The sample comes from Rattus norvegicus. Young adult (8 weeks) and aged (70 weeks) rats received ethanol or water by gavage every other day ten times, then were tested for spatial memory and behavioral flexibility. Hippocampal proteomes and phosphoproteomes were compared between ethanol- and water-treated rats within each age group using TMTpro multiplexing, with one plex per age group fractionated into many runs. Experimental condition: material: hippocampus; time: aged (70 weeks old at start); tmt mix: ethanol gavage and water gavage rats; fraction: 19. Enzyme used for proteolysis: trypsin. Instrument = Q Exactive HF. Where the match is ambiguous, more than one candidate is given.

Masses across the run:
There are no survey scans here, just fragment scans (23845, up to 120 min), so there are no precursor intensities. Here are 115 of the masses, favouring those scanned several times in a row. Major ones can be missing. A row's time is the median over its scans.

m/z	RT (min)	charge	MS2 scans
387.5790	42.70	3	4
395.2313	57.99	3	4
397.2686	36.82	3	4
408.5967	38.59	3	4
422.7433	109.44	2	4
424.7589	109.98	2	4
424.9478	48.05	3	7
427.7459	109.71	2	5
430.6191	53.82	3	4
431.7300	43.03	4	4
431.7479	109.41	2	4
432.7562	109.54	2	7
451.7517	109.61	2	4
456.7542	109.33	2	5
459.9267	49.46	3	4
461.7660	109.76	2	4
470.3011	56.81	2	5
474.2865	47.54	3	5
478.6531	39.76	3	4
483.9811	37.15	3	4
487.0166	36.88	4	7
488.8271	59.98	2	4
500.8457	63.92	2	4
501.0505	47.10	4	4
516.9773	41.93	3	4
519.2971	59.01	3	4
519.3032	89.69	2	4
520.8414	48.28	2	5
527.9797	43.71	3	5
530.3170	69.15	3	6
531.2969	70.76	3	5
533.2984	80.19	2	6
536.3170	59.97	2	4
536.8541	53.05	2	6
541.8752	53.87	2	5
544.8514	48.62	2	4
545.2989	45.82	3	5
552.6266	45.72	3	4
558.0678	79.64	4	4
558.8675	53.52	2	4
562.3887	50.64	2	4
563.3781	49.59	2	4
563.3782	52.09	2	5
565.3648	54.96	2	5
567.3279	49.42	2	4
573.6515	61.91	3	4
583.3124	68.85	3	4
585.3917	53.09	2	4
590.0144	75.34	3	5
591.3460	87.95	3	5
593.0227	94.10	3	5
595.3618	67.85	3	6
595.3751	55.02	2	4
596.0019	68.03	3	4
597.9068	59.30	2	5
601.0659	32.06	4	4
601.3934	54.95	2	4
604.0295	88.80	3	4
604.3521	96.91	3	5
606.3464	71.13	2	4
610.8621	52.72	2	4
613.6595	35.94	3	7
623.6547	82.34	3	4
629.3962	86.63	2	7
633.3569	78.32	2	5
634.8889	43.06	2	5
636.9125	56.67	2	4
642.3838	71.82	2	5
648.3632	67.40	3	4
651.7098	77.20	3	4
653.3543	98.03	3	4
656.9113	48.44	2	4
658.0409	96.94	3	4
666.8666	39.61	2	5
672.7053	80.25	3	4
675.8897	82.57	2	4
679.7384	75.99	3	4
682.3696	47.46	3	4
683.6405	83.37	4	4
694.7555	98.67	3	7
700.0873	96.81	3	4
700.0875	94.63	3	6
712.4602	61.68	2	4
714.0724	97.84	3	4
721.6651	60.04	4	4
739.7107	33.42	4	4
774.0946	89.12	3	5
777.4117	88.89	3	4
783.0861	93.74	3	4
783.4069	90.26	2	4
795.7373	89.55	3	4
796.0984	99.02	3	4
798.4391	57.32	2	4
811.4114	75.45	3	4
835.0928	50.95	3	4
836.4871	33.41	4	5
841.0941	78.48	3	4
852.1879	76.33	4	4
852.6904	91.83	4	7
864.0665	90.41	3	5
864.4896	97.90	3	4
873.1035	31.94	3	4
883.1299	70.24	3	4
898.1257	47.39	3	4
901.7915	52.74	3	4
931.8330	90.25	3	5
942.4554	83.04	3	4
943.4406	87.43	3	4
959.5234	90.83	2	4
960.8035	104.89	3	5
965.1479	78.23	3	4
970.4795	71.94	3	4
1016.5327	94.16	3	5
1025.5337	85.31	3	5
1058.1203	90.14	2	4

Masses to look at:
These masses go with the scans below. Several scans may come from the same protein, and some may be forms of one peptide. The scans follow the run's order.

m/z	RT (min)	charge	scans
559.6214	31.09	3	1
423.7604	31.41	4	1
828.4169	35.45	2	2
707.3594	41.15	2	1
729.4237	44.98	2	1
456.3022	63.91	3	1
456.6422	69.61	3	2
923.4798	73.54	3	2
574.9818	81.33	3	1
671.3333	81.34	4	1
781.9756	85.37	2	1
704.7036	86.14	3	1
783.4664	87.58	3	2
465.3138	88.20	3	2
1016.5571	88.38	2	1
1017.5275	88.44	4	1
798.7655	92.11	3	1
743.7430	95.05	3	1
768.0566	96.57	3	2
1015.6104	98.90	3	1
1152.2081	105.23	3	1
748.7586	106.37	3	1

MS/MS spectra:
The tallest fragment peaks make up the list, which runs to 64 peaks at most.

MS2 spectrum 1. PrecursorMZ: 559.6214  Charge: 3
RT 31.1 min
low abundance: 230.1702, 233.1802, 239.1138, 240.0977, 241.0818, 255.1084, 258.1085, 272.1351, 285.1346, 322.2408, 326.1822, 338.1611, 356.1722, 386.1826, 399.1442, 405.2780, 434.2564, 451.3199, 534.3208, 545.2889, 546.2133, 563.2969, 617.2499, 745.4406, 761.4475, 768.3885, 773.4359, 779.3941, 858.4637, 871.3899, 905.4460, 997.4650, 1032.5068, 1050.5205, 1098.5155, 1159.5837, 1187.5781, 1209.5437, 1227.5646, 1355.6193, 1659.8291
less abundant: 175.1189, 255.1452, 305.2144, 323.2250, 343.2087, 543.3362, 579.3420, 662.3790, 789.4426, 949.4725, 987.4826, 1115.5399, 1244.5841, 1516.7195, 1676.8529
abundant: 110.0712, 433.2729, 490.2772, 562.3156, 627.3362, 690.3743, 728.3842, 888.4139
Annotation: 175.1189 y1 +R, 343.2087 y3 +AP, 490.2772 y4 +F, 627.3362 y5 +H, 728.3842 y6 +T, 888.4139 y7 +C(cam), 987.4826 y8 +V, 1115.5399 y9 +Q, 1244.5841 y10 +E, 433.2729 b1 +(tmtpro)-Q, 562.3156 b2 +E, 690.3743 b3 +Q, 789.4426 b4 +V, 949.4725 b5 +C(cam), 1050.5205 b6 +T, 1187.5781 b7 +H, 255.1452 y2-NH3, 326.1822 y3-NH3, 871.3899 y7-NH3, 1098.5155 y9-NH3, 1227.5646 y10-NH3, 545.2889 b2-NH3, 1032.5068 b6-H2O, 405.2780 a1, 534.3208 a2, 662.3790 a3, 761.4475 a4, 1159.5837 a7, 1676.8529 parent, 239.1138 internal TH, 240.0977 internal EQ-H2O, 258.1085 internal EQ, 285.1346 internal HF, 356.1722 internal HFA, 386.1826 internal THF, 399.1442 internal C(cam)TH, 546.2133 internal C(cam)THF, 110.0712 imm(H), 305.2144 tag ion
Candidate: (tmtpro)-QEQVC(cam)THFAPR (almost certain, 99%)
Protein: Adhesion G protein-coupled receptor B2 (Adgrb2, D3ZN99)

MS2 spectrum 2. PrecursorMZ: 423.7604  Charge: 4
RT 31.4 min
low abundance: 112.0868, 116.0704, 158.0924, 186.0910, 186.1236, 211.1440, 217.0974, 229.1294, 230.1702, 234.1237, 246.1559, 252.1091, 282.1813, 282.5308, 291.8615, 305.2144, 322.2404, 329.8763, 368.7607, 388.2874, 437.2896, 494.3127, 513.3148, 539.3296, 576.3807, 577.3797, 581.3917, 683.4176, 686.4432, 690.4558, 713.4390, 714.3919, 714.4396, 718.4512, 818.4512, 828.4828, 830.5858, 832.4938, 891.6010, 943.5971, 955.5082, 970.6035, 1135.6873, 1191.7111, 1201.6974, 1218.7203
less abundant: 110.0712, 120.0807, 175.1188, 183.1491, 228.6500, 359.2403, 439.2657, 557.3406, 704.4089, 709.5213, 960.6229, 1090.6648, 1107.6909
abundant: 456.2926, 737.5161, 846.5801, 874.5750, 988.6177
Annotation: 175.1188 y1 +R, 246.1559 y2 +A, 359.2403 y3 +L, 456.2926 y4 +P, 228.6500 y4^2+, 557.3406 y5 +T, 704.4089 y6 +F, 818.4512 y7 +N, 955.5082 y8 +H, 737.5161 b1 +(tmtpro)-K(tmtpro), 874.5750 b2 +H, 988.6177 b3 +N, 1135.6873 b4 +F, 158.0924 y1-NH3, 229.1294 y2-NH3, 439.2657 y4-NH3, 539.3296 y5-H2O, 970.6035 b3-H2O, 1218.7203 b5-H2O, 709.5213 a1, 846.5801 a2, 960.6229 a3, 1107.6909 a4, 183.1491 internal PL-CO, 211.1440 internal PL, 252.1091 internal HN, 282.1813 internal PLA, 110.0712 imm(H), 112.0868 imm(R-NH3), 120.0807 imm(F), 305.2144 tag ion
Candidate: (tmtpro)-K(tmtpro)HNFTPLAR (almost certain, 99%)
Protein: 3-ketoacyl-CoA thiolase, mitochondrial (Acaa2, P13437)

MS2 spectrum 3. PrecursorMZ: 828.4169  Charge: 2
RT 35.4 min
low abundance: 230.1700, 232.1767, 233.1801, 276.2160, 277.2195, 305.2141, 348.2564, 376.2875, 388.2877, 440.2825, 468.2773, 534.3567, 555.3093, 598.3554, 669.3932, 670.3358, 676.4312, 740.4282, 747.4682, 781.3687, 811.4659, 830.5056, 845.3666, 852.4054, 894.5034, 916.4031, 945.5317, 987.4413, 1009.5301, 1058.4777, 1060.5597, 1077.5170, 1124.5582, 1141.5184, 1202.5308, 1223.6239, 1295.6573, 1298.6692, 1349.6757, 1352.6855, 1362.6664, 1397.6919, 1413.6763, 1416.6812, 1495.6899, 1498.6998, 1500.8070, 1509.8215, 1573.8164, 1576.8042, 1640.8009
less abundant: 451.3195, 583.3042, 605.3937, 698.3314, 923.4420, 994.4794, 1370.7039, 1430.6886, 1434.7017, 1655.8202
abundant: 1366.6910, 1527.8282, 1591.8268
Annotation: 451.3195 y1 +K(tmtpro), 598.3554 y2 +M(ox), 669.3932 y3 +A, 740.4282 y4 +A, 811.4659 y5 +A, 468.2773 b1 +(tmtpro)-Y, 583.3042 b2 +D, 698.3314 b3 +D, 845.3666 b4 +M(ox), 916.4031 b5 +A, 987.4413 b6 +A, 1058.4777 b7 +A, 534.3567 y2-CH4SO, 605.3937 y3-CH4SO, 676.4312 y4-CH4SO, 747.4682 y5-CH4SO, 894.5034 y6-CH4SO, 1009.5301 y7-CH4SO, 1124.5582 y8-CH4SO, 781.3687 b4-CH4SO, 852.4054 b5-CH4SO, 923.4420 b6-CH4SO, 994.4794 b7-CH4SO, 1141.5184 b8-CH4SO, 440.2825 a1, 555.3093 a2, 670.3358 a3, 1655.8202 parent, 305.2141 tag ion
Candidate: (tmtpro)-YDDM(ox)AAAM(ox)K(tmtpro) (almost certain, 99%)
Protein: 14-3-3 protein beta/alpha (Ywhab, P35213) (or a close relative)

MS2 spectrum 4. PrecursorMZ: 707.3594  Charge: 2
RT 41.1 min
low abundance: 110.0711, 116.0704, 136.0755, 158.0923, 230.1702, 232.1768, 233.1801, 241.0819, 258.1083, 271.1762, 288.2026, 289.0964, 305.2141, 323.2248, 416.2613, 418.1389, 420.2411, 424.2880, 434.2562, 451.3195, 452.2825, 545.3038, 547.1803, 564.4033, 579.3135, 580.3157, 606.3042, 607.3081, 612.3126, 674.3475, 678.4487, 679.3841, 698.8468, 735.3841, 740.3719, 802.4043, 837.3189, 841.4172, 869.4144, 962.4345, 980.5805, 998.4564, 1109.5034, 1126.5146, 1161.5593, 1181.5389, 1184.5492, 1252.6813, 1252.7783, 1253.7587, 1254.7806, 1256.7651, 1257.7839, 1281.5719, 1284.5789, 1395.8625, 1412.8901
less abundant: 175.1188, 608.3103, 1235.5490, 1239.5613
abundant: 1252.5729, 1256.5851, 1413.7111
Annotation: 175.1188 y1 +R, 288.2026 y2 +L, 416.2613 y3 +Q, 545.3038 y4 +E, 674.3475 y5 +E, 802.4043 y6 +Q, 962.4345 y7 +C(cam), 452.2825 b1 +(tmtpro)-F, 612.3126 b2 +C(cam), 740.3719 b3 +Q, 869.4144 b4 +E, 998.4564 b5 +E, 1126.5146 b6 +Q, 158.0923 y1-NH3, 271.1762 y2-NH3, 424.2880 a1, 841.4172 a4, 698.8468 parent-NH3^2+, 1413.7111 parent, 305.2141 tag ion
Candidate: (tmtpro)-FC(cam)QEEQLR (almost certain, 99%)
Protein: Pleckstrin and Sec7 domain containing 2 (Psd2, A0ABK0L6K1)

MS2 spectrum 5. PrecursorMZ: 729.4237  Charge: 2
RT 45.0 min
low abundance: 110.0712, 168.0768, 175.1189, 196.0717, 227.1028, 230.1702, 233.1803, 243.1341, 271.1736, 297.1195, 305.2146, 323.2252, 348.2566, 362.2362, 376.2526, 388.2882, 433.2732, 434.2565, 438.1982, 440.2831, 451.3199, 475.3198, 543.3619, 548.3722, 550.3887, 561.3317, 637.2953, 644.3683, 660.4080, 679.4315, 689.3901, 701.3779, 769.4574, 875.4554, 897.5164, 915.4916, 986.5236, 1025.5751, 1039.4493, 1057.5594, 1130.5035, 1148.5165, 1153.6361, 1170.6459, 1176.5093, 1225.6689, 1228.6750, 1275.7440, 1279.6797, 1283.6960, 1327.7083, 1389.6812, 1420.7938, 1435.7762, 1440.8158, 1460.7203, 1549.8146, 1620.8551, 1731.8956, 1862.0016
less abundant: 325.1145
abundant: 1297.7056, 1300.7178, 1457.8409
Annotation: 175.1189 y1 +R, 543.3619 y5, 769.4574 y7 +PE, 897.5164 y8 +Q, 1025.5751 y9 +Q, 433.2732 b1 +(tmtpro)-Q, 561.3317 b2 +Q, 689.3901 b3 +Q, 915.4916 b5 +PE, 986.5236 b6 +A, 1057.5594 b7 +A, 1170.6459 b8 +L, 271.1736 y2-NH3, 1457.8409 parent, 305.2146 tag ion
Candidate: (tmtpro)-QQQPEAALLR (highly likely, 90%)
Protein: LON peptidase N-terminal domain and ring finger 2 (Lonrf2, D3ZX48)

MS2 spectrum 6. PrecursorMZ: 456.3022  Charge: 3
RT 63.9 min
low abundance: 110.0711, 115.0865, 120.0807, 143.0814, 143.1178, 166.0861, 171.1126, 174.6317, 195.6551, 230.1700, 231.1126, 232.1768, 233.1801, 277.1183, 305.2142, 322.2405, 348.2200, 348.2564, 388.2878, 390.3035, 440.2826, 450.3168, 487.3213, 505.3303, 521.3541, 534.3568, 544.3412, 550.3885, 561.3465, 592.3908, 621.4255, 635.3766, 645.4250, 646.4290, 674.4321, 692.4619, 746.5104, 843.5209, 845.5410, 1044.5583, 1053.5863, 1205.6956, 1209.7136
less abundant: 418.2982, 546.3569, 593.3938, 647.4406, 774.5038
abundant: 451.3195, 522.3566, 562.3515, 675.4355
Annotation: 451.3195 y1 +K(tmtpro), 522.3566 y2 +A, 593.3938 y3 +A, 692.4619 y4 +V, 418.2982 b1 +(tmtpro)-I, 505.3303 b2 +S, 562.3515 b3 +G, 675.4355 b4 +L, 774.5038 b5 +V, 845.5410 b6 +A, 487.3213 b2-H2O, 544.3412 b3-H2O, 390.3035 a1, 534.3568 a3, 647.4406 a4, 746.5104 a5, 115.0865 internal AA-CO, 143.0814 internal AA, 143.1178 internal GL-CO, 171.1126 internal GL, 305.2142 tag ion
Candidate: (tmtpro)-ISGLVAAK(tmtpro) (almost certain, 99%)
Protein: Serine hydroxymethyltransferase (Shmt2, A6HQW0)

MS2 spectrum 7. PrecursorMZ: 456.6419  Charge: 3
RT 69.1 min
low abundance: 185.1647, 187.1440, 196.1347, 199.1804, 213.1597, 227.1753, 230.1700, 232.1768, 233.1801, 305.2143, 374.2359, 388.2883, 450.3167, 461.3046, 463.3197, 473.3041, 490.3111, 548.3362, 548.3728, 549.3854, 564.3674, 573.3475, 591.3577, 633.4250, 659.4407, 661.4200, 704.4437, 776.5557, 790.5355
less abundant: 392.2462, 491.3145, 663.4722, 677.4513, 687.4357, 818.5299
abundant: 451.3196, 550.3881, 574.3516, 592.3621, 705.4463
Annotation: 451.3196 y1 +K(tmtpro), 550.3881 y2 +V, 663.4722 y3 +L, 776.5557 y4 +L, 392.2462 b1 +(tmtpro)-S, 491.3145 b2 +V, 592.3621 b3 +T, 705.4463 b4 +L, 818.5299 b5 +L, 473.3041 b2-H2O, 574.3516 b3-H2O, 687.4357 b4-H2O, 463.3197 a2, 564.3674 a3, 677.4513 a4, 790.5355 a5, 185.1647 internal LV-CO, 199.1804 internal LL-CO, 213.1597 internal LV, 227.1753 internal LL, 305.2143 tag ion
Candidate: (tmtpro)-SVTLLVK(tmtpro) (almost certain, 99%)
Protein: T-complex protein 1 subunit zeta (Cct6a, F7ELS2)

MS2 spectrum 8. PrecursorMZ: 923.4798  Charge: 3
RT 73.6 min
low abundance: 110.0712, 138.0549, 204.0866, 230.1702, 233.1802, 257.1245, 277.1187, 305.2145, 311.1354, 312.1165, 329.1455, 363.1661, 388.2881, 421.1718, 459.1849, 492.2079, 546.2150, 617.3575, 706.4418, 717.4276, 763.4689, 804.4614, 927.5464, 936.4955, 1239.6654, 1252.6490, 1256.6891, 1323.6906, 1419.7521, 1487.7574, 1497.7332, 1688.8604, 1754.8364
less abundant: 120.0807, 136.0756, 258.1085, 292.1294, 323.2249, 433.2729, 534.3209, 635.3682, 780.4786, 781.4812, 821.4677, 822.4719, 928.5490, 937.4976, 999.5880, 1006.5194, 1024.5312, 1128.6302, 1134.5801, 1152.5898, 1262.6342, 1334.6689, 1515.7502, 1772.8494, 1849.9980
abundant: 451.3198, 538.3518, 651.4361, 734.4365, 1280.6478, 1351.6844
Annotation: 451.3198 y1 +K(tmtpro), 538.3518 y2 +S, 651.4361 y3 +I, 780.4786 y4 +E, 927.5464 y5 +F, 433.2729 b1 +(tmtpro)-Q, 534.3209 b2 +T, 635.3682 b3 +T, 734.4365 b4 +V, 821.4677 b5 +S, 936.4955 b6 +N(deam), 617.3575 b3-H2O, 706.4418 a4, 257.1245 internal QQ, 258.1085 internal QE, 277.1187 internal FE, 292.1294 internal YQ, 311.1354 internal QEA-H2O, 329.1455 internal QEA, 363.1661 internal QAY, 421.1718 internal YQE, 459.1849 internal N(deam)SQQ, 492.2079 internal AYQE, 120.0807 imm(F), 136.0756 imm(Y), 305.2145 tag ion
Candidate: (tmtpro)-QTTVSN(deam)SQQAYQEAFEISK(tmtpro) (highly likely, 95%)
Protein: 14-3-3 protein beta/alpha (Ywhab, P35213)

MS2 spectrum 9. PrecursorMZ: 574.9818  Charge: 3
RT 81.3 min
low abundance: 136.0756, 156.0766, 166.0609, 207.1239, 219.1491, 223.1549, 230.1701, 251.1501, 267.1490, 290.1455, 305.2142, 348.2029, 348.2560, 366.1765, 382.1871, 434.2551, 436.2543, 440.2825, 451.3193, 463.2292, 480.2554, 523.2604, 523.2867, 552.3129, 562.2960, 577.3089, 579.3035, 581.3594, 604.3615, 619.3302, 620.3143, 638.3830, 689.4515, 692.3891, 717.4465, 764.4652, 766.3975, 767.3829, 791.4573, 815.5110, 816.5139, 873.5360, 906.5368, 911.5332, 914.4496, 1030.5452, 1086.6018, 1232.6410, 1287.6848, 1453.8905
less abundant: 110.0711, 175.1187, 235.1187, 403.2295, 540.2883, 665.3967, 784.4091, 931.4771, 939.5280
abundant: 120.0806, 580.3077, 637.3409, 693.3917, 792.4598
Annotation: 175.1187 y1 +R, 290.1455 y2 +D, 403.2295 y3 +L, 540.2883 y4 +H, 637.3409 y5 +P, 784.4091 y6 +F, 931.4771 y7 +F, 1030.5452 y8 +V, 1287.6848 y11 +SGL, 436.2543 b1 +(tmtpro)-M, 523.2867 b2 +S, 580.3077 b3 +G, 693.3917 b4 +L, 792.4598 b5 +V, 939.5280 b6 +F, 1086.6018 b7 +F, 523.2604 y4-NH3, 619.3302 y5-H2O, 620.3143 y5-NH3, 766.3975 y6-H2O, 767.3829 y6-NH3, 914.4496 y7-NH3, 562.2960 b3-H2O, 552.3129 a3, 665.3967 a4, 764.4652 a5, 911.5332 a6, 207.1239 internal PH-CO, 223.1549 internal HL-CO, 235.1187 internal PH, 251.1501 internal HL, 348.2029 internal PHL, 366.1765 internal HLD, 382.1871 internal FPH, 463.2292 internal PHLD, 110.0711 imm(H), 120.0806 imm(F), 305.2142 tag ion
Candidate: (tmtpro)-MSGLVFFPHLDR (almost certain, 99%)
Protein: Exo/endonuclease G (Exog, A0ABK0LY75)

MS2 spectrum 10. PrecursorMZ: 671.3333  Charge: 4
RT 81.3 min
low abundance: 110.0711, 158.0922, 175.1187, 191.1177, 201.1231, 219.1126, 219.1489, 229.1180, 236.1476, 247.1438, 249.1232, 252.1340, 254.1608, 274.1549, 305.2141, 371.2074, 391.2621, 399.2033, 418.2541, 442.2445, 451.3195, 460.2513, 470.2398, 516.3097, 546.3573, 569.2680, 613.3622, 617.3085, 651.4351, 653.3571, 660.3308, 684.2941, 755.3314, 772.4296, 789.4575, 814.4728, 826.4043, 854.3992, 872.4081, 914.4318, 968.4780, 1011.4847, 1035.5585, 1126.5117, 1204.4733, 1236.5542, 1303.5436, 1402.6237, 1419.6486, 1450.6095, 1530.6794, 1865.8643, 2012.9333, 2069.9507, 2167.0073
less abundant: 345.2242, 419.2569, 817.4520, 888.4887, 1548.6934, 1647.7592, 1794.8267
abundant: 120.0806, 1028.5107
Annotation: 175.1187 y1 +R, 345.2242 y3 +AV, 460.2513 y4 +D, 660.3308 y6 +AE, 1028.5107 y9 +PRD, 1419.6486 y12 +FED, 1548.6934 y13 +E, 1647.7592 y14 +V, 1794.8267 y15 +F, 1865.8643 y16 +A, 2012.9333 y17 +F, 2069.9507 y18 +G, 2167.0073 y19 +P, 419.2569 b1 +(tmtpro)-N, 516.3097 b2 +P, 613.3622 b3 +P, 817.4520 b5 +GF, 888.4887 b6 +A, 1035.5585 b7 +F, 158.0922 y1-NH3, 442.2445 y4-H2O, 914.4318 y8-NH3, 1011.4847 y9-NH3, 1126.5117 y10-NH3, 1402.6237 y12-NH3, 1530.6794 y13-H2O, 653.3571 b4-NH3, 391.2621 a1, 789.4575 a5, 191.1177 internal FA-CO, 201.1231 internal VE-CO, 219.1126 internal FA, 219.1489 internal FV-CO, 229.1180 internal VE, 247.1438 internal FV, 252.1340 internal PPG, 254.1608 internal PR, 399.2033 internal PPGF, 470.2398 internal PPGFA, 569.2680 internal PRDAE, 617.3085 internal PPGFAF, 684.2941 internal PRDAED, 120.0806 imm(F), 305.2141 tag ion
Candidate: (tmtpro)-NPPGFAFVEFEDPRDAEDAVR (almost certain, 99%)
Protein: Serine/arginine-rich splicing factor 7 (Srsf7, A6H9R6)

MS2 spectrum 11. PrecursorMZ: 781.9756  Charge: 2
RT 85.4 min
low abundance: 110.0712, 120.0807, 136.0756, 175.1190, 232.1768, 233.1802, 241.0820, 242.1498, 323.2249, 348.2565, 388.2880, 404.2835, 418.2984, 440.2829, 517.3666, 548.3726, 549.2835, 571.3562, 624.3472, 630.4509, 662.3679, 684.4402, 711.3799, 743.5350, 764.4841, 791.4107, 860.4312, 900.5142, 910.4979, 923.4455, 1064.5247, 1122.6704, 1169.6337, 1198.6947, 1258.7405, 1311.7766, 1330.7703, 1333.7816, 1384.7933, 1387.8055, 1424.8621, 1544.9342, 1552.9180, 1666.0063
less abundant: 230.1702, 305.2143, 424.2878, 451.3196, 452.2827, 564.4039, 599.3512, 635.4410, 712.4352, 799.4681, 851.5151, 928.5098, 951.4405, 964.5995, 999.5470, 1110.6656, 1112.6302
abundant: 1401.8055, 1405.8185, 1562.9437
Annotation: 451.3196 y1 +K(tmtpro), 564.4039 y2 +L, 635.4410 y3 +A, 764.4841 y4 +E, 851.5151 y5 +S, 964.5995 y6 +I, 452.2827 b1 +(tmtpro)-F, 599.3512 b2 +F, 712.4352 b3 +I, 799.4681 b4 +S, 928.5098 b5 +E, 999.5470 b6 +A, 1112.6302 b7 +L, 910.4979 b5-H2O, 424.2878 a1, 571.3562 a2, 684.4402 a3, 900.5142 a5, 1562.9437 parent, 120.0807 imm(F), 305.2143 tag ion
Candidate: (tmtpro)-FFISEALK(tmtpro) (almost certain, 99%)
Protein: Gamma-glutamyl hydrolase (Ggh, Q62867)

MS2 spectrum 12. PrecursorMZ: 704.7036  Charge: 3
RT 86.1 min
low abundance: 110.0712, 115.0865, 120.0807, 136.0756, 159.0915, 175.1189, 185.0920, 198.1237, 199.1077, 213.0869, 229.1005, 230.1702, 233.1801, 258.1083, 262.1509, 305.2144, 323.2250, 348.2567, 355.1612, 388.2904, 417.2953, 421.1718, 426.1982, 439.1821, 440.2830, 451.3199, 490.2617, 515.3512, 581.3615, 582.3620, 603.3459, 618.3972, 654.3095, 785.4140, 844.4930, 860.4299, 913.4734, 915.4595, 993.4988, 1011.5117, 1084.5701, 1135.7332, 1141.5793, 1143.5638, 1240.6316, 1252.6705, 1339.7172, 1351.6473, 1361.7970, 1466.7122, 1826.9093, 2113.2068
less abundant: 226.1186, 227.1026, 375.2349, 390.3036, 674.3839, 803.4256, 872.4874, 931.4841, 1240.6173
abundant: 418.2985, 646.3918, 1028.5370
Annotation: 175.1189 y1 +R, 262.1509 y2 +S, 375.2349 y3 +L, 490.2617 y4 +D, 603.3459 y5 +L, 674.3839 y6 +A, 803.4256 y7 +E, 931.4841 y8 +Q, 1028.5370 y9 +P, 1143.5638 y10 +D, 1240.6173 y11 +P, 1466.7122 y13 +PE, 418.2985 b1 +(tmtpro)-I, 515.3512 b2 +P, 646.3918 b3 +M, 872.4874 b5 +PE, 1084.5701 b7 +PD, 785.4140 y7-H2O, 913.4734 y8-H2O, 1011.5117 y9-NH3, 1351.6473 y12-H2O, 390.3036 a1, 618.3972 a3, 844.4930 a5, 185.0920 internal PD-CO, 198.1237 internal PQ-CO, 199.1077 internal PE-CO, 213.0869 internal PD, 226.1186 internal PQ, 227.1026 internal PE, 229.1005 internal PM, 258.1083 internal QE, 355.1612 internal PQE, 426.1982 internal PQEA, 439.1821 internal PEPD, 654.3095 internal PQEALD, 305.2144 tag ion
Candidate: (tmtpro)-IPMPEPDPQEALDLSR (almost certain, 99%)
Protein: F-box protein 27 (AABR07002848.1, A0ABK0LC94)

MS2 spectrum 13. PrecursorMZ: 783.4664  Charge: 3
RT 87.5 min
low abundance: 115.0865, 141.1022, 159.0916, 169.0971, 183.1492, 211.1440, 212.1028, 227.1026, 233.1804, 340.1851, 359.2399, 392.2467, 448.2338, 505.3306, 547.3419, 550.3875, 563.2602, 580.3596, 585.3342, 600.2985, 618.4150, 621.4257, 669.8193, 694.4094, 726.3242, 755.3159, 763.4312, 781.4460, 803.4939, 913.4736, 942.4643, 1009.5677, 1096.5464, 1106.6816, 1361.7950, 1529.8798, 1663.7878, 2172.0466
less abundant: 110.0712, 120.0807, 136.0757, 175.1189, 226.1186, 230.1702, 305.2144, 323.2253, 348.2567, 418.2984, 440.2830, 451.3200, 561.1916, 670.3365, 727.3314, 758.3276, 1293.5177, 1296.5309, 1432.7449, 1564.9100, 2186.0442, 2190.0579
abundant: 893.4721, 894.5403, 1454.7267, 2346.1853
Annotation: 451.3200 y1 +K(tmtpro), 580.3596 y2 +E, 418.2984 b1 +(tmtpro)-L, 1106.6816 b7, 110.0712 imm(H), 120.0807 imm(F), 305.2144 tag ion
Candidate: (tmtpro)-LFVTLLDAHQNVIEK(tmtpro) (more likely than not, 65%) or (tmtpro)-IVTMTGK(tmtpro)AK(tmtpro)DSER (less likely, 5%)
Protein: F-box protein 27 (AABR07002848.1, A0ABK0LC94), if the peptide is right

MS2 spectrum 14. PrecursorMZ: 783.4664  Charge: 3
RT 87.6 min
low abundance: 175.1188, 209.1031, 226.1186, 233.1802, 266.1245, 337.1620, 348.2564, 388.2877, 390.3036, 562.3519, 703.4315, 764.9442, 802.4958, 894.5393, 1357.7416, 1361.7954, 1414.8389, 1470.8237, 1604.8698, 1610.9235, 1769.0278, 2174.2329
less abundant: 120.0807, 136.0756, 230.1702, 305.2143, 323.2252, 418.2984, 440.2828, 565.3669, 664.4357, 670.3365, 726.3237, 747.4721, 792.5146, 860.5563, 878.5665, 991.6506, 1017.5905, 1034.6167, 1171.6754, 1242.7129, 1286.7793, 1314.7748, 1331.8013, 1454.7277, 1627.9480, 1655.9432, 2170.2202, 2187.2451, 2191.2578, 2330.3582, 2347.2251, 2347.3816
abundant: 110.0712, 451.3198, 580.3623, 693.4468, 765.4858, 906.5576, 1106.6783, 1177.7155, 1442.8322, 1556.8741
Annotation: 451.3198 y1 +K(tmtpro), 580.3623 y2 +E, 693.4468 y3 +I, 792.5146 y4 +V, 906.5576 y5 +N, 1034.6167 y6 +Q, 1171.6754 y7 +H, 1242.7129 y8 +A, 1357.7416 y9 +D, 1470.8237 y10 +L, 418.2984 b1 +(tmtpro)-L, 565.3669 b2 +F, 664.4357 b3 +V, 765.4858 b4 +T, 878.5665 b5 +L, 991.6506 b6 +L, 1106.6783 b7 +D, 1177.7155 b8 +A, 1314.7748 b9 +H, 1442.8322 b10 +Q, 1556.8741 b11 +N, 1655.9432 b12 +V, 1769.0278 b13 +I, 562.3519 y2-H2O, 1017.5905 y6-NH3, 747.4721 b4-H2O, 860.5563 b5-H2O, 390.3036 a1, 1286.7793 a9, 1414.8389 a10, 1627.9480 a12, 209.1031 internal AH, 266.1245 internal HQ, 337.1620 internal AHQ, 110.0712 imm(H), 120.0807 imm(F), 305.2143 tag ion
Candidate: (tmtpro)-LFVTLLDAHQNVIEK(tmtpro) (almost certain, 99%)
Protein: F-box protein 27 (AABR07002848.1, A0ABK0LC94)

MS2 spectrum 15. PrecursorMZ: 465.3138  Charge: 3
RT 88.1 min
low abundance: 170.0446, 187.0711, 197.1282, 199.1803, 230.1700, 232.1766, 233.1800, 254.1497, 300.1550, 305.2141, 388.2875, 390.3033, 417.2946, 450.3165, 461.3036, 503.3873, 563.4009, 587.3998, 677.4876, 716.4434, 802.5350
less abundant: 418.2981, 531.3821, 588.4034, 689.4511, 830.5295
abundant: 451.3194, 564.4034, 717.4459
Annotation: 451.3194 y1 +K(tmtpro), 564.4034 y2 +L, 677.4876 y3 +L, 418.2981 b1 +(tmtpro)-I, 531.3821 b2 +I, 588.4034 b3 +G, 717.4459 b4 +E, 830.5295 b5 +L, 390.3033 a1, 503.3873 a2, 689.4511 a4, 802.5350 a5, 187.0711 internal GE, 300.1550 internal IGE, 305.2141 tag ion
Candidate: (tmtpro)-IIGELLK(tmtpro) (more likely than not, 70%) or (tmtpro)-LLGELLK(tmtpro) (less likely, 25%)
Protein: T-complex protein 1 subunit zeta (Cct6a, F7ELS2) (or a close relative)

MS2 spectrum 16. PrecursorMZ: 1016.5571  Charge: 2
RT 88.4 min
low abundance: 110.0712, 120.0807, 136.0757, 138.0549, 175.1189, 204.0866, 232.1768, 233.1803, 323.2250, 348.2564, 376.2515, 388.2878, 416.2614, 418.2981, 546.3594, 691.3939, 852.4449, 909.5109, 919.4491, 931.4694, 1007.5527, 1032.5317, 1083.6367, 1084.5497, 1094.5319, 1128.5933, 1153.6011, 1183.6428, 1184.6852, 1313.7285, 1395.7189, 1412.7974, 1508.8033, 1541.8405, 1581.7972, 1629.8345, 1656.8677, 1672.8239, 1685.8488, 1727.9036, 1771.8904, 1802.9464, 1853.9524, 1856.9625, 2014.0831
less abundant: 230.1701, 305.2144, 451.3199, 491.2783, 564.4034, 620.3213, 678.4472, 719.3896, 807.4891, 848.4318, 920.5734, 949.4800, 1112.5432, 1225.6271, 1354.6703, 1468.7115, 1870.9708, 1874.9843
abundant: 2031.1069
Annotation: 451.3199 y1 +K(tmtpro), 564.4034 y2 +L, 678.4472 y3 +N, 807.4891 y4 +E, 920.5734 y5 +L, 1083.6367 y6 +Y, 1184.6852 y7 +T, 1313.7285 y8 +E, 1412.7974 y9 +V, 1541.8405 y10 +E, 1656.8677 y11 +D, 376.2515 b1 +(tmtpro)-A, 491.2783 b2 +D, 620.3213 b3 +E, 719.3896 b4 +V, 848.4318 b5 +E, 949.4800 b6 +T, 1112.5432 b7 +Y, 1225.6271 b8 +L, 1354.6703 b9 +E, 1468.7115 b10 +N, 1581.7972 b11 +L, 931.4694 b6-H2O, 1094.5319 b7-H2O, 348.2564 a1, 691.3939 a4, 1084.5497 a7, 1007.5527 parent-H2O^2+, 136.0757 imm(Y), 305.2144 tag ion
Candidate: (tmtpro)-ADEVETYLENLK(tmtpro) (almost certain, 99%)
Protein: Transmembrane protein 87A (Predicted) (Tmem87a, A6HPI7)

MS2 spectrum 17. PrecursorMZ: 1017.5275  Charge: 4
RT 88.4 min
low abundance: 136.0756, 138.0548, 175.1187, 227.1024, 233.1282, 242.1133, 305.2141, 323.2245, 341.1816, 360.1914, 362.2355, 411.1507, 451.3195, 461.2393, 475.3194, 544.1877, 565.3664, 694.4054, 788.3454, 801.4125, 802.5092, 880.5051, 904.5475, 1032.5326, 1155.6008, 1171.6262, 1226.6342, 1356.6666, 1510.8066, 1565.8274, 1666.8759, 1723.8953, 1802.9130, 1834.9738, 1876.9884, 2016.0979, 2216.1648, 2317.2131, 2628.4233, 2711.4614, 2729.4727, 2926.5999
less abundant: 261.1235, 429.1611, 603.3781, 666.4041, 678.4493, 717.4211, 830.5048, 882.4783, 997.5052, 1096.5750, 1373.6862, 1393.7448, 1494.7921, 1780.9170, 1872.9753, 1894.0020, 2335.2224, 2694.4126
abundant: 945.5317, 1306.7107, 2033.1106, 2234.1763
Annotation: 175.1187 y1 +R, 666.4041 y5, 882.4783 y7 +TD, 997.5052 y8 +D, 1096.5750 y9 +V, 1306.7107 y11 +PI, 1393.7448 y12 +S, 1494.7921 y13 +T, 1565.8274 y14 +A, 1666.8759 y15 +T, 1723.8953 y16 +G, 1780.9170 y17 +G, 1894.0020 y18 +L, 2234.1763 y22, 2335.2224 y23 +T, 2694.4126 y26 +PYV, 362.2355 b1 +(tmtpro)-G, 475.3194 b2 +I, 603.3781 b3 +Q, 717.4211 b4 +N, 830.5048 b5 +I, 945.5317 b6 +D, 1171.6262 b8 +PE, 1373.6862 b10 +SD, 1876.9884 y18-NH3, 2216.1648 y22-H2O, 2317.2131 y23-H2O, 1356.6666 b10-NH3, 802.5092 a5, 227.1024 internal PE, 233.1282 internal PY-CO, 242.1133 internal PGS, 261.1235 internal PY, 341.1816 internal PGSV, 360.1914 internal PYV, 429.1611 internal DPES, 461.2393 internal PYVT, 136.0756 imm(Y), 305.2141 tag ion
Candidate: (tmtpro)-GIQNIDPESDPYVTPGSVLGGTATSPIVDTDHQLLR (almost certain, 99%)
Protein: Trinucleotide repeat containing adaptor 6B (Tnrc6b, A0A0G2K6R0)

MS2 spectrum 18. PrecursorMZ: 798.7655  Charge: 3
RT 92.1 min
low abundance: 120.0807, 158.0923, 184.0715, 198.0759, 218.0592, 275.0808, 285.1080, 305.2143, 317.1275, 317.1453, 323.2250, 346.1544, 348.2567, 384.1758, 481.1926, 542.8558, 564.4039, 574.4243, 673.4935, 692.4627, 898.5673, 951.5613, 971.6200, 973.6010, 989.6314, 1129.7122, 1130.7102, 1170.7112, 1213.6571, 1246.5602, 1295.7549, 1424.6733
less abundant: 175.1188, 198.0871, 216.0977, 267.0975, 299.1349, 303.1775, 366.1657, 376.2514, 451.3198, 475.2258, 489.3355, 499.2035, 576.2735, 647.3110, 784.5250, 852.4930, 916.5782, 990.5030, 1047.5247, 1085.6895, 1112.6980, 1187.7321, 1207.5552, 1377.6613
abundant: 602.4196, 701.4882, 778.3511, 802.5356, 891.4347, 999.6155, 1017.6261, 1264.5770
Annotation: 175.1188 y1 +R, 303.1775 y3 +GA, 475.2258 y5 +GD, 576.2735 y6 +T, 647.3110 y7 +A, 778.3511 y8 +M, 891.4347 y9 +L, 990.5030 y10 +V, 1047.5247 y11 +G, 1207.5552 y12 +C(cam), 1264.5770 y13 +G, 1377.6613 y14 +L, 376.2514 b1 +(tmtpro)-A, 489.3355 b2 +L, 602.4196 b3 +L, 701.4882 b4 +V, 802.5356 b5 +T, 916.5782 b6 +N, 1017.6261 b7 +T, 1130.7102 b8 +L, 1187.7321 b9 +G, 158.0923 y1-NH3, 1246.5602 y13-H2O, 784.5250 b5-H2O, 898.5673 b6-H2O, 999.6155 b7-H2O, 1112.6980 b8-H2O, 1170.7112 b9-NH3, 348.2567 a1, 574.4243 a3, 673.4935 a4, 989.6314 a7, 198.0871 internal TN-H2O, 216.0977 internal TN, 218.0592 internal GC(cam), 275.0808 internal GC(cam)G, 299.1349 internal TNT-H2O, 317.1275 internal C(cam)GV, 317.1453 internal TNT, 305.2143 tag ion
Candidate: (tmtpro)-ALLVTNTLGC(cam)GVLMATGDGAR (almost certain, 99%)
Protein: Similar to FKSG24 (Predicted), isoform CRA_b (Mpv17l2, A6KA03)

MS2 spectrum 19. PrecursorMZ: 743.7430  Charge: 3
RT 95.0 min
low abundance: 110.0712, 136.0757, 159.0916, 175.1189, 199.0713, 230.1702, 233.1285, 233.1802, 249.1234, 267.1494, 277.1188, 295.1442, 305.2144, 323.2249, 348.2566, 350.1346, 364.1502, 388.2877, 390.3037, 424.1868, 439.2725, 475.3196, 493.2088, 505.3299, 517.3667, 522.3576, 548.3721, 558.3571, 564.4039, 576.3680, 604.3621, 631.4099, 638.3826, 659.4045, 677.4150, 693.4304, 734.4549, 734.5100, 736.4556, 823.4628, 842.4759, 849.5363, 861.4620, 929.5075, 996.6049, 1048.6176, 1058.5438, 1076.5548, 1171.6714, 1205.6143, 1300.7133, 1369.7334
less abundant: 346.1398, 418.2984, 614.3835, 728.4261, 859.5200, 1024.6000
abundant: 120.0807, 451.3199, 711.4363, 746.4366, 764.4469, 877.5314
Annotation: 451.3199 y1 +K(tmtpro), 614.3835 y2 +Y, 711.4363 y3 +P, 842.4759 y4 +M, 929.5075 y5 +S, 1058.5438 y6 +E, 1205.6143 y7 +F, 418.2984 b1 +(tmtpro)-I, 505.3299 b2 +S, 576.3680 b3 +A, 677.4150 b4 +T, 764.4469 b5 +S, 877.5314 b6 +I, 1024.6000 b7 +F, 1171.6714 b8 +F, 1300.7133 b9 +E, 693.4304 y3-H2O, 558.3571 b3-H2O, 659.4045 b4-H2O, 746.4366 b5-H2O, 859.5200 b6-H2O, 1369.7334 b10-H2O, 390.3037 a1, 548.3721 a3, 736.4556 a5, 849.5363 a6, 996.6049 a7, 249.1234 internal FE-CO, 267.1494 internal FF-CO, 277.1188 internal FE, 295.1442 internal FF, 346.1398 internal FES-H2O, 364.1502 internal FES, 424.1868 internal FFE, 120.0807 imm(F), 136.0757 imm(Y), 305.2144 tag ion
Candidate: (tmtpro)-ISATSIFFESMPYK(tmtpro) (almost certain, 99%)
Protein: Serine hydroxymethyltransferase (Shmt2, A6HQW0)

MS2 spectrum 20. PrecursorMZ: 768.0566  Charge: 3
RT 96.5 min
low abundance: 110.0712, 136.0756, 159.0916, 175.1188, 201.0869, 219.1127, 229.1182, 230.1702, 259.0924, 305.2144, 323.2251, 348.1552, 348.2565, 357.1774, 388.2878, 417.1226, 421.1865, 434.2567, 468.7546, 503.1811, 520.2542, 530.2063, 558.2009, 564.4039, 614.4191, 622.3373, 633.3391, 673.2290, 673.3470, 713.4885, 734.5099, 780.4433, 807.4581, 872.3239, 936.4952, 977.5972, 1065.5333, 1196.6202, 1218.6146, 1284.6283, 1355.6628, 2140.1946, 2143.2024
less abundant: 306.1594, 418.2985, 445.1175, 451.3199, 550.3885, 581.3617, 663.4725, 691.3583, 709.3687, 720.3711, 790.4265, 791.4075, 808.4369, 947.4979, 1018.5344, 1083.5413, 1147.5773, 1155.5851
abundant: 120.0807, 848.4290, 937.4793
Annotation: 175.1188 y1 +R, 306.1594 y2 +M, 421.1865 y3 +D, 520.2542 y4 +V, 633.3391 y5 +L, 720.3711 y6 +S, 791.4075 y7 +A, 848.4290 y8 +G, 947.4979 y9 +V, 1018.5344 y10 +A, 1147.5773 y11 +E, 1218.6146 y12 +A, 434.2567 b1 +(tmtpro)-E, 622.3373 b3 +TS, 709.3687 b4 +S, 808.4369 b5 +V, 937.4793 b6 +E, 1155.5851 b8 +FA, 1284.6283 b9 +E, 1355.6628 b10 +A, 691.3583 b4-H2O, 790.4265 b5-H2O, 780.4433 a5, 201.0869 internal AE, 219.1127 internal FA, 229.1182 internal VE, 348.1552 internal EFA, 357.1774 internal EAVG, 120.0807 imm(F), 305.2144 tag ion
Candidate: (tmtpro)-ETSSVEFAEAVGASLVDMR (almost certain, 99%)
Protein: Choline O-acetyltransferase (Chat, P32738)

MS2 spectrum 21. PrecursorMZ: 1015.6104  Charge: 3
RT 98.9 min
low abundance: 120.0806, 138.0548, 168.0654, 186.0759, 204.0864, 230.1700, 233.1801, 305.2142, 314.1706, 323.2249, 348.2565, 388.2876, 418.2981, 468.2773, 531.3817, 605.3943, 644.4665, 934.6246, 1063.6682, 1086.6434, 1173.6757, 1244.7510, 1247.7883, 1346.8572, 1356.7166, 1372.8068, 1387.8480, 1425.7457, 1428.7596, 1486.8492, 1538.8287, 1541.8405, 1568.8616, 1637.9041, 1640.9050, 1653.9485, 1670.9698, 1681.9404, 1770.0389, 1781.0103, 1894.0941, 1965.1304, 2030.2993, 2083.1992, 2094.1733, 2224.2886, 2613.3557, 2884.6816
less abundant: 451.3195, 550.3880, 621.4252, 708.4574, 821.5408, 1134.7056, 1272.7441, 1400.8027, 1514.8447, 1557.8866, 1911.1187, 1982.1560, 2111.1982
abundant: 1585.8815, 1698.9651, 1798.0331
Annotation: 451.3195 y1 +K(tmtpro), 550.3880 y2 +V, 621.4252 y3 +A, 708.4574 y4 +S, 821.5408 y5 +L, 934.6246 y6 +L, 1063.6682 y7 +E, 1134.7056 y8 +A, 1247.7883 y9 +L, 1346.8572 y10 +V, 468.2773 b1 +(tmtpro)-Y, 1086.6434 b4 +K(tmtpro)GE, 1173.6757 b5 +S, 1272.7441 b6 +V, 1400.8027 b7 +Q, 1514.8447 b8 +N, 1585.8815 b9 +A, 1698.9651 b10 +L, 1798.0331 b11 +V, 1911.1187 b12 +L, 1982.1560 b13 +A, 2111.1982 b14 +E, 2224.2886 b15 +L, 1568.8616 b9-NH3, 1681.9404 b10-NH3, 1781.0103 b11-NH3, 1894.0941 b12-NH3, 1965.1304 b13-NH3, 2094.1733 b14-NH3, 1244.7510 a6, 1372.8068 a7, 1486.8492 a8, 1557.8866 a9, 1670.9698 a10, 1770.0389 a11, 2083.1992 a14, 314.1706 internal LAE, 305.2142 tag ion
Candidate: (tmtpro)-YK(tmtpro)GESVQNALVLAELLSAVK(tmtpro) (almost certain, 99%)
Protein: Transmembrane protein 87A (Predicted) (Tmem87a, A6HPI7)

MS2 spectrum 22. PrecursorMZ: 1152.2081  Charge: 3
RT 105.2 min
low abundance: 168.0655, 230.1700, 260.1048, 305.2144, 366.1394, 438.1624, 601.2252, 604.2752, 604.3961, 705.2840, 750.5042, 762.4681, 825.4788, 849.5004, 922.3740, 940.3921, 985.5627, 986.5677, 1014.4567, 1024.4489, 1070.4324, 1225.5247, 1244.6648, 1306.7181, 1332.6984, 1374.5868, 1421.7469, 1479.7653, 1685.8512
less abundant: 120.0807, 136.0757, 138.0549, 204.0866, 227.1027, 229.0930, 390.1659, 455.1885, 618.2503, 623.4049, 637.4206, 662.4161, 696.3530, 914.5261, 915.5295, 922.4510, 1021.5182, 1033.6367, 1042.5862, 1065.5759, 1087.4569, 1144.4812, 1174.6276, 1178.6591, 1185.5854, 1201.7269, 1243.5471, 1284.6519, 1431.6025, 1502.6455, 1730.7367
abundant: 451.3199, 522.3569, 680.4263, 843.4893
Annotation: 451.3199 y1 +K(tmtpro), 522.3569 y2 +A, 623.4049 y3 +T, 680.4263 y4 +G, 843.4893 y5 +Y, 914.5261 y6 +A, 985.5627 y7 +A, 1042.5862 y8 +G, 1244.6648 y10 +AM, 229.0930 b2 +NN, 455.1885 b4 +PE, 618.2503 b5 +Y, 705.2840 b6 +S, 662.4161 y4-H2O, 825.4788 y5-H2O, 438.1624 b4-NH3, 601.2252 b5-NH3, 1225.5247 b11-NH3, 227.1027 internal PE, 260.1048 internal MGA, 390.1659 internal PEY, 120.0807 imm(F), 136.0757 imm(Y), 305.2144 tag ion
Candidate: NNPEYSSFFGVMGASSAMVFSAMGAAYGTAK(tmtpro) (highly likely, 90%)
Protein: V-type proton ATPase 16 kDa proteolipid subunit c (Atp6v0c, P63081)

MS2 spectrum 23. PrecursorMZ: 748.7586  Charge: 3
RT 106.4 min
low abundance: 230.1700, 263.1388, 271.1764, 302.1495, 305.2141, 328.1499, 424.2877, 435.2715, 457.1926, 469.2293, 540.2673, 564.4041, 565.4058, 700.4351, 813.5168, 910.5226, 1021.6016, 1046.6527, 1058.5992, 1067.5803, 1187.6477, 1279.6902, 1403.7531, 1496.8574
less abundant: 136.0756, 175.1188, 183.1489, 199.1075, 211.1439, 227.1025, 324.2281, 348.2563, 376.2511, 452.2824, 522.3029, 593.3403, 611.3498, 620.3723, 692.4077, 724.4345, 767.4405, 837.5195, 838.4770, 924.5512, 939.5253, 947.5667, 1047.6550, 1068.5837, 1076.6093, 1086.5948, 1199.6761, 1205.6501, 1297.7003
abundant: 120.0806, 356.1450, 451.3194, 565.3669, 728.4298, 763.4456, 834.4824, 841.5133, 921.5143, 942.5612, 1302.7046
Annotation: 175.1188 y1 +R, 435.2715 y3 +FI, 522.3029 y4 +S, 593.3403 y5 +A, 692.4077 y6 +V, 763.4456 y7 +A, 834.4824 y8 +A, 947.5667 y9 +L, 1076.6093 y10 +E, 1205.6501 y11 +E, 1302.7046 y12 +P, 1403.7531 y13 +T, 452.2824 b1 +(tmtpro)-F, 565.3669 b2 +I, 728.4298 b3 +Y, 841.5133 b4 +I, 942.5612 b5 +T, 1297.7003 b8 +PEE, 271.1764 y2-NH3, 1058.5992 y10-H2O, 1187.6477 y11-H2O, 924.5512 b5-H2O, 1021.6016 b6-H2O, 1279.6902 b8-H2O, 424.2877 a1, 700.4351 a3, 813.5168 a4, 199.1075 internal TP, 227.1025 internal PE, 328.1499 internal TPE, 356.1450 internal PEE, 457.1926 internal TPEE, 469.2293 internal PEEL, 540.2673 internal PEELA, 120.0806 imm(F), 136.0756 imm(Y), 305.2141 tag ion
Candidate: (tmtpro)-FIYITPEELAAVASFIR (almost certain, 99%)
Protein: DDRGK domain-containing protein 1 (Ddrgk1, D3ZAS9)

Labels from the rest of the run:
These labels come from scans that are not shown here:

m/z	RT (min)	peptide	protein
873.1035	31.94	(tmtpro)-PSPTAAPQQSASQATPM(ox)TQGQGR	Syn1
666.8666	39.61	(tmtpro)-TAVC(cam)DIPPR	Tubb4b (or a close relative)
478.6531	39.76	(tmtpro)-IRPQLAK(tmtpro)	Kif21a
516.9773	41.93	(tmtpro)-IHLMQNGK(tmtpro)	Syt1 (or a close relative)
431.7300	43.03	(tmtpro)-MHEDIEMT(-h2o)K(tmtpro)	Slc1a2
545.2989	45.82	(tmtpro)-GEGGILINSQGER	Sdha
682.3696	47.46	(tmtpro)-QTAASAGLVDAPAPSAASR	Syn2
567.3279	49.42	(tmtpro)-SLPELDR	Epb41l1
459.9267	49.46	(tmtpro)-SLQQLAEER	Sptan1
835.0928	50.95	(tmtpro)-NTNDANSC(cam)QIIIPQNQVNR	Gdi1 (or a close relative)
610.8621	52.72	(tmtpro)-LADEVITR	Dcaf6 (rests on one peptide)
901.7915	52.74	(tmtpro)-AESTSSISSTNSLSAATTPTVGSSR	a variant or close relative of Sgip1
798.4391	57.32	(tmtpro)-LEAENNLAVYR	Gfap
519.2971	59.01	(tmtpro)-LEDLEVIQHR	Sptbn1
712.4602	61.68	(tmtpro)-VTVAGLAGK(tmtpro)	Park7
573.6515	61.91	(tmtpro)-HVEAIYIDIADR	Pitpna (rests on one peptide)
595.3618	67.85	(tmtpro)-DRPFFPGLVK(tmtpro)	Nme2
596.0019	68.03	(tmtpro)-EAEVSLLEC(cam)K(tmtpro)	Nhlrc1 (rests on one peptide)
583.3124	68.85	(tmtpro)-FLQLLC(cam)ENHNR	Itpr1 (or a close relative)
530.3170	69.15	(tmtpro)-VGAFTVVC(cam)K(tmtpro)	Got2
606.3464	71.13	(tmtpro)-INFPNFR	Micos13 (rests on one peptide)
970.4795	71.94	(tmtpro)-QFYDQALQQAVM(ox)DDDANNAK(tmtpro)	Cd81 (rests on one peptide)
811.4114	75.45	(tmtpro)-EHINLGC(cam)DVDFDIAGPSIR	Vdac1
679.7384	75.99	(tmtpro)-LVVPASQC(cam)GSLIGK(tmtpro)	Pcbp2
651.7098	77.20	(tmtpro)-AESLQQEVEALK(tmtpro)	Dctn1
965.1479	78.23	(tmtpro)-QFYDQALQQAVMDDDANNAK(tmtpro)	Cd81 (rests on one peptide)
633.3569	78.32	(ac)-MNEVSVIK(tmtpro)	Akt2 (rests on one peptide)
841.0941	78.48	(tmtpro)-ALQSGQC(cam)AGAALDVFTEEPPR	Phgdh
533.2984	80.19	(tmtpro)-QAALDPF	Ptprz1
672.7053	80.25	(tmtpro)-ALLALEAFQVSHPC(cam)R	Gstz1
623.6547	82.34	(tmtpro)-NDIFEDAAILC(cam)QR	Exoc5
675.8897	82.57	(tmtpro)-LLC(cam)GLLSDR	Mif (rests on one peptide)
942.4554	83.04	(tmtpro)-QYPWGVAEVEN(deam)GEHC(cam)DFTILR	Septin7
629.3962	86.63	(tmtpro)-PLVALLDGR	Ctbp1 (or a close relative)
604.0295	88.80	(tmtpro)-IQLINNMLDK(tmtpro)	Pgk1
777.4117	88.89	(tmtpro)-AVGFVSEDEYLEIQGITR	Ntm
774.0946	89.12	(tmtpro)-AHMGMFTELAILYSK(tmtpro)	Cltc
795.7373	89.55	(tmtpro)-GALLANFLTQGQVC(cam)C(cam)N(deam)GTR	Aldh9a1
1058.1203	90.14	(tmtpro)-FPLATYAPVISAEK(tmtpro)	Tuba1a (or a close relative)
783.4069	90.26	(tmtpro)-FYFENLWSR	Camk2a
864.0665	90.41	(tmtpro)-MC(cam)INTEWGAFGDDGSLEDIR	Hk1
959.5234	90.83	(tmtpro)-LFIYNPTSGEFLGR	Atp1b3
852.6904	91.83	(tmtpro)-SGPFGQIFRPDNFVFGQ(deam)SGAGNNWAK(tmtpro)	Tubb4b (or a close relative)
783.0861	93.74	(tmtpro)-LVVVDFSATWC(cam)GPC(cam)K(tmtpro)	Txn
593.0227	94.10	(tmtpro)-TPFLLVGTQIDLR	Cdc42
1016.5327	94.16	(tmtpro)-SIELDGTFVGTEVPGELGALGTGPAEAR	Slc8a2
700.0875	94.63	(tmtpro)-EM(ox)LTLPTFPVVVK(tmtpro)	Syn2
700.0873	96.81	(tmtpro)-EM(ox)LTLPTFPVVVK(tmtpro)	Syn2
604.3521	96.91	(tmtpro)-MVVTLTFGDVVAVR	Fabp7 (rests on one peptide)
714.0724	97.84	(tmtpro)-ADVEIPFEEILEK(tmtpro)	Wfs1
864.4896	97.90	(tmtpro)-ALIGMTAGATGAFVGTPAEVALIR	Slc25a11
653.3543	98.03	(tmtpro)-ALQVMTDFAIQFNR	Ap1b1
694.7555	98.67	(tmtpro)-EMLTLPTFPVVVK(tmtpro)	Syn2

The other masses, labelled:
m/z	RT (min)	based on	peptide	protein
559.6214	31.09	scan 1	(tmtpro)-QEQVC(cam)THFAPR	Adgrb2
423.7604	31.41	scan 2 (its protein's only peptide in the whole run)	(tmtpro)-K(tmtpro)HNFTPLAR	Acaa2 (rests on one peptide)
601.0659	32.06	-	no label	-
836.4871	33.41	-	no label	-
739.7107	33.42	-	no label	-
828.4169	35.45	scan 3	(tmtpro)-YDDM(ox)AAAM(ox)K(tmtpro)	Ywhab (or a close relative)
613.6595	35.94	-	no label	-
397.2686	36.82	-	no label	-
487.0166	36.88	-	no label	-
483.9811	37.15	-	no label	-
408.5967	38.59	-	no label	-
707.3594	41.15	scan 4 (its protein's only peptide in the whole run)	(tmtpro)-FC(cam)QEEQLR	Psd2 (rests on one peptide)
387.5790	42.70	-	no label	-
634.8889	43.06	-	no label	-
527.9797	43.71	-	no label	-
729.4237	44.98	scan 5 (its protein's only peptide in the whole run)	(tmtpro)-QQQPEAALLR	Lonrf2 (rests on one peptide)
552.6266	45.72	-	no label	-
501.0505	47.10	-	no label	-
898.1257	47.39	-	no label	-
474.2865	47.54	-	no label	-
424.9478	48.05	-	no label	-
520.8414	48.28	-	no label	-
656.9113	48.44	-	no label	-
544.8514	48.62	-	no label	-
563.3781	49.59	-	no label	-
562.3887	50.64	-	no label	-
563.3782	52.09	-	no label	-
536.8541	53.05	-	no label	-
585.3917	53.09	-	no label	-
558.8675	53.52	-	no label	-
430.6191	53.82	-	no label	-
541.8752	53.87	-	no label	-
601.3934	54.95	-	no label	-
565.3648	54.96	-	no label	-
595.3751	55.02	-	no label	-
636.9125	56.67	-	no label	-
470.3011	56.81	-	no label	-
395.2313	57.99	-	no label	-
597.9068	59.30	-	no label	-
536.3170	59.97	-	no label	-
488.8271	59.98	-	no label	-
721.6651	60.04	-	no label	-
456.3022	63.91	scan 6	(tmtpro)-ISGLVAAK(tmtpro)	Shmt2
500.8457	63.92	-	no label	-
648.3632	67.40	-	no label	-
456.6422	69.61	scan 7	(tmtpro)-SVTLLVK(tmtpro)	Cct6a
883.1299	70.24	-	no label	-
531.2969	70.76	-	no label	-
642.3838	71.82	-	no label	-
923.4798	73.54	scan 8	(tmtpro)-QTTVSN(deam)SQQAYQEAFEISK(tmtpro)	Ywhab
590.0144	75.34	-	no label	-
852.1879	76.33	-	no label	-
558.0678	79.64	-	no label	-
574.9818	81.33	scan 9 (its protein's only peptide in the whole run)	(tmtpro)-MSGLVFFPHLDR	Exog (rests on one peptide)
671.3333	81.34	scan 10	(tmtpro)-NPPGFAFVEFEDPRDAEDAVR	Srsf7
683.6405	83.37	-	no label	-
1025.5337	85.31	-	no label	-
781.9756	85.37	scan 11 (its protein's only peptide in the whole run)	(tmtpro)-FFISEALK(tmtpro)	Ggh (rests on one peptide)
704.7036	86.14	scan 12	(tmtpro)-IPMPEPDPQEALDLSR	F-box protein 27 (A0ABK0LC94)
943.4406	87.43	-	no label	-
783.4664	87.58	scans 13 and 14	(tmtpro)-LFVTLLDAHQNVIEK(tmtpro)	F-box protein 27 (A0ABK0LC94)
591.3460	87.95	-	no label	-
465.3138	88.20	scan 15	(tmtpro)-IIGELLK(tmtpro) (I or L uncertain)	Cct6a (or a close relative)
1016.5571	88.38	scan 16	(tmtpro)-ADEVETYLENLK(tmtpro)	Tmem87a
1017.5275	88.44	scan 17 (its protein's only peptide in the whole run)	(tmtpro)-GIQNIDPESDPYVTPGSVLGGTATSPIVDTDHQLLR	Tnrc6b (rests on one peptide)
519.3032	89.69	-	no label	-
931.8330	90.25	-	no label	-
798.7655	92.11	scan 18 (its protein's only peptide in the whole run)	(tmtpro)-ALLVTNTLGC(cam)GVLMATGDGAR	Mpv17l2 (rests on one peptide)
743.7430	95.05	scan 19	(tmtpro)-ISATSIFFESMPYK(tmtpro)	Shmt2
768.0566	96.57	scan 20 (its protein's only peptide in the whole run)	(tmtpro)-ETSSVEFAEAVGASLVDMR	Chat (rests on one peptide)
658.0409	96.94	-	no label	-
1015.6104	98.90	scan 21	(tmtpro)-YK(tmtpro)GESVQNALVLAELLSAVK(tmtpro)	Tmem87a
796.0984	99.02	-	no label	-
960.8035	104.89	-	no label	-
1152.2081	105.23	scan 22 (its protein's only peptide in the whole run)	NNPEYSSFFGVMGASSAMVFSAMGAAYGTAK(tmtpro)	Atp6v0c (rests on one peptide)
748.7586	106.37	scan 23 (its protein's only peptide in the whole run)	(tmtpro)-FIYITPEELAAVASFIR	Ddrgk1 (rests on one peptide)
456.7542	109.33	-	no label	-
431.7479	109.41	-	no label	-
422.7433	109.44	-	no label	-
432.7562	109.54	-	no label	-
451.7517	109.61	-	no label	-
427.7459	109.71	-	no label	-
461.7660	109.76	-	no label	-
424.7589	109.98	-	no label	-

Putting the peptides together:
- Scans 3 and 8: 2 peptides of 14-3-3 protein beta/alpha (Ywhab, P35213). These scans cover residues 21-29 and 141-159 of its 246 residues. 1 of the peptides could also come from a close relative.
- Scans 6 and 19: 2 peptides of Serine hydroxymethyltransferase (Shmt2, A6HQW0). These scans cover residues 183-196 and 255-262 of its 521 residues.
- Scans 7 and 15: 2 peptides of T-complex protein 1 subunit zeta (Cct6a, F7ELS2). These scans cover residues 98-104 and 403-409 of its 563 residues. 1 of the peptides could also come from a close relative.
- Scans 12 and 14: 2 peptides of F-box protein 27 (AABR07002848.1, A0ABK0LC94). These scans cover residues 68-83 and 259-273 of its 338 residues. Scan 13 may belong here too.
- Scans 16 and 21: 2 peptides of Transmembrane protein 87A (Predicted) (Tmem87a, A6HPI7). These scans cover residues 135-146 and 322-341 of its 587 residues.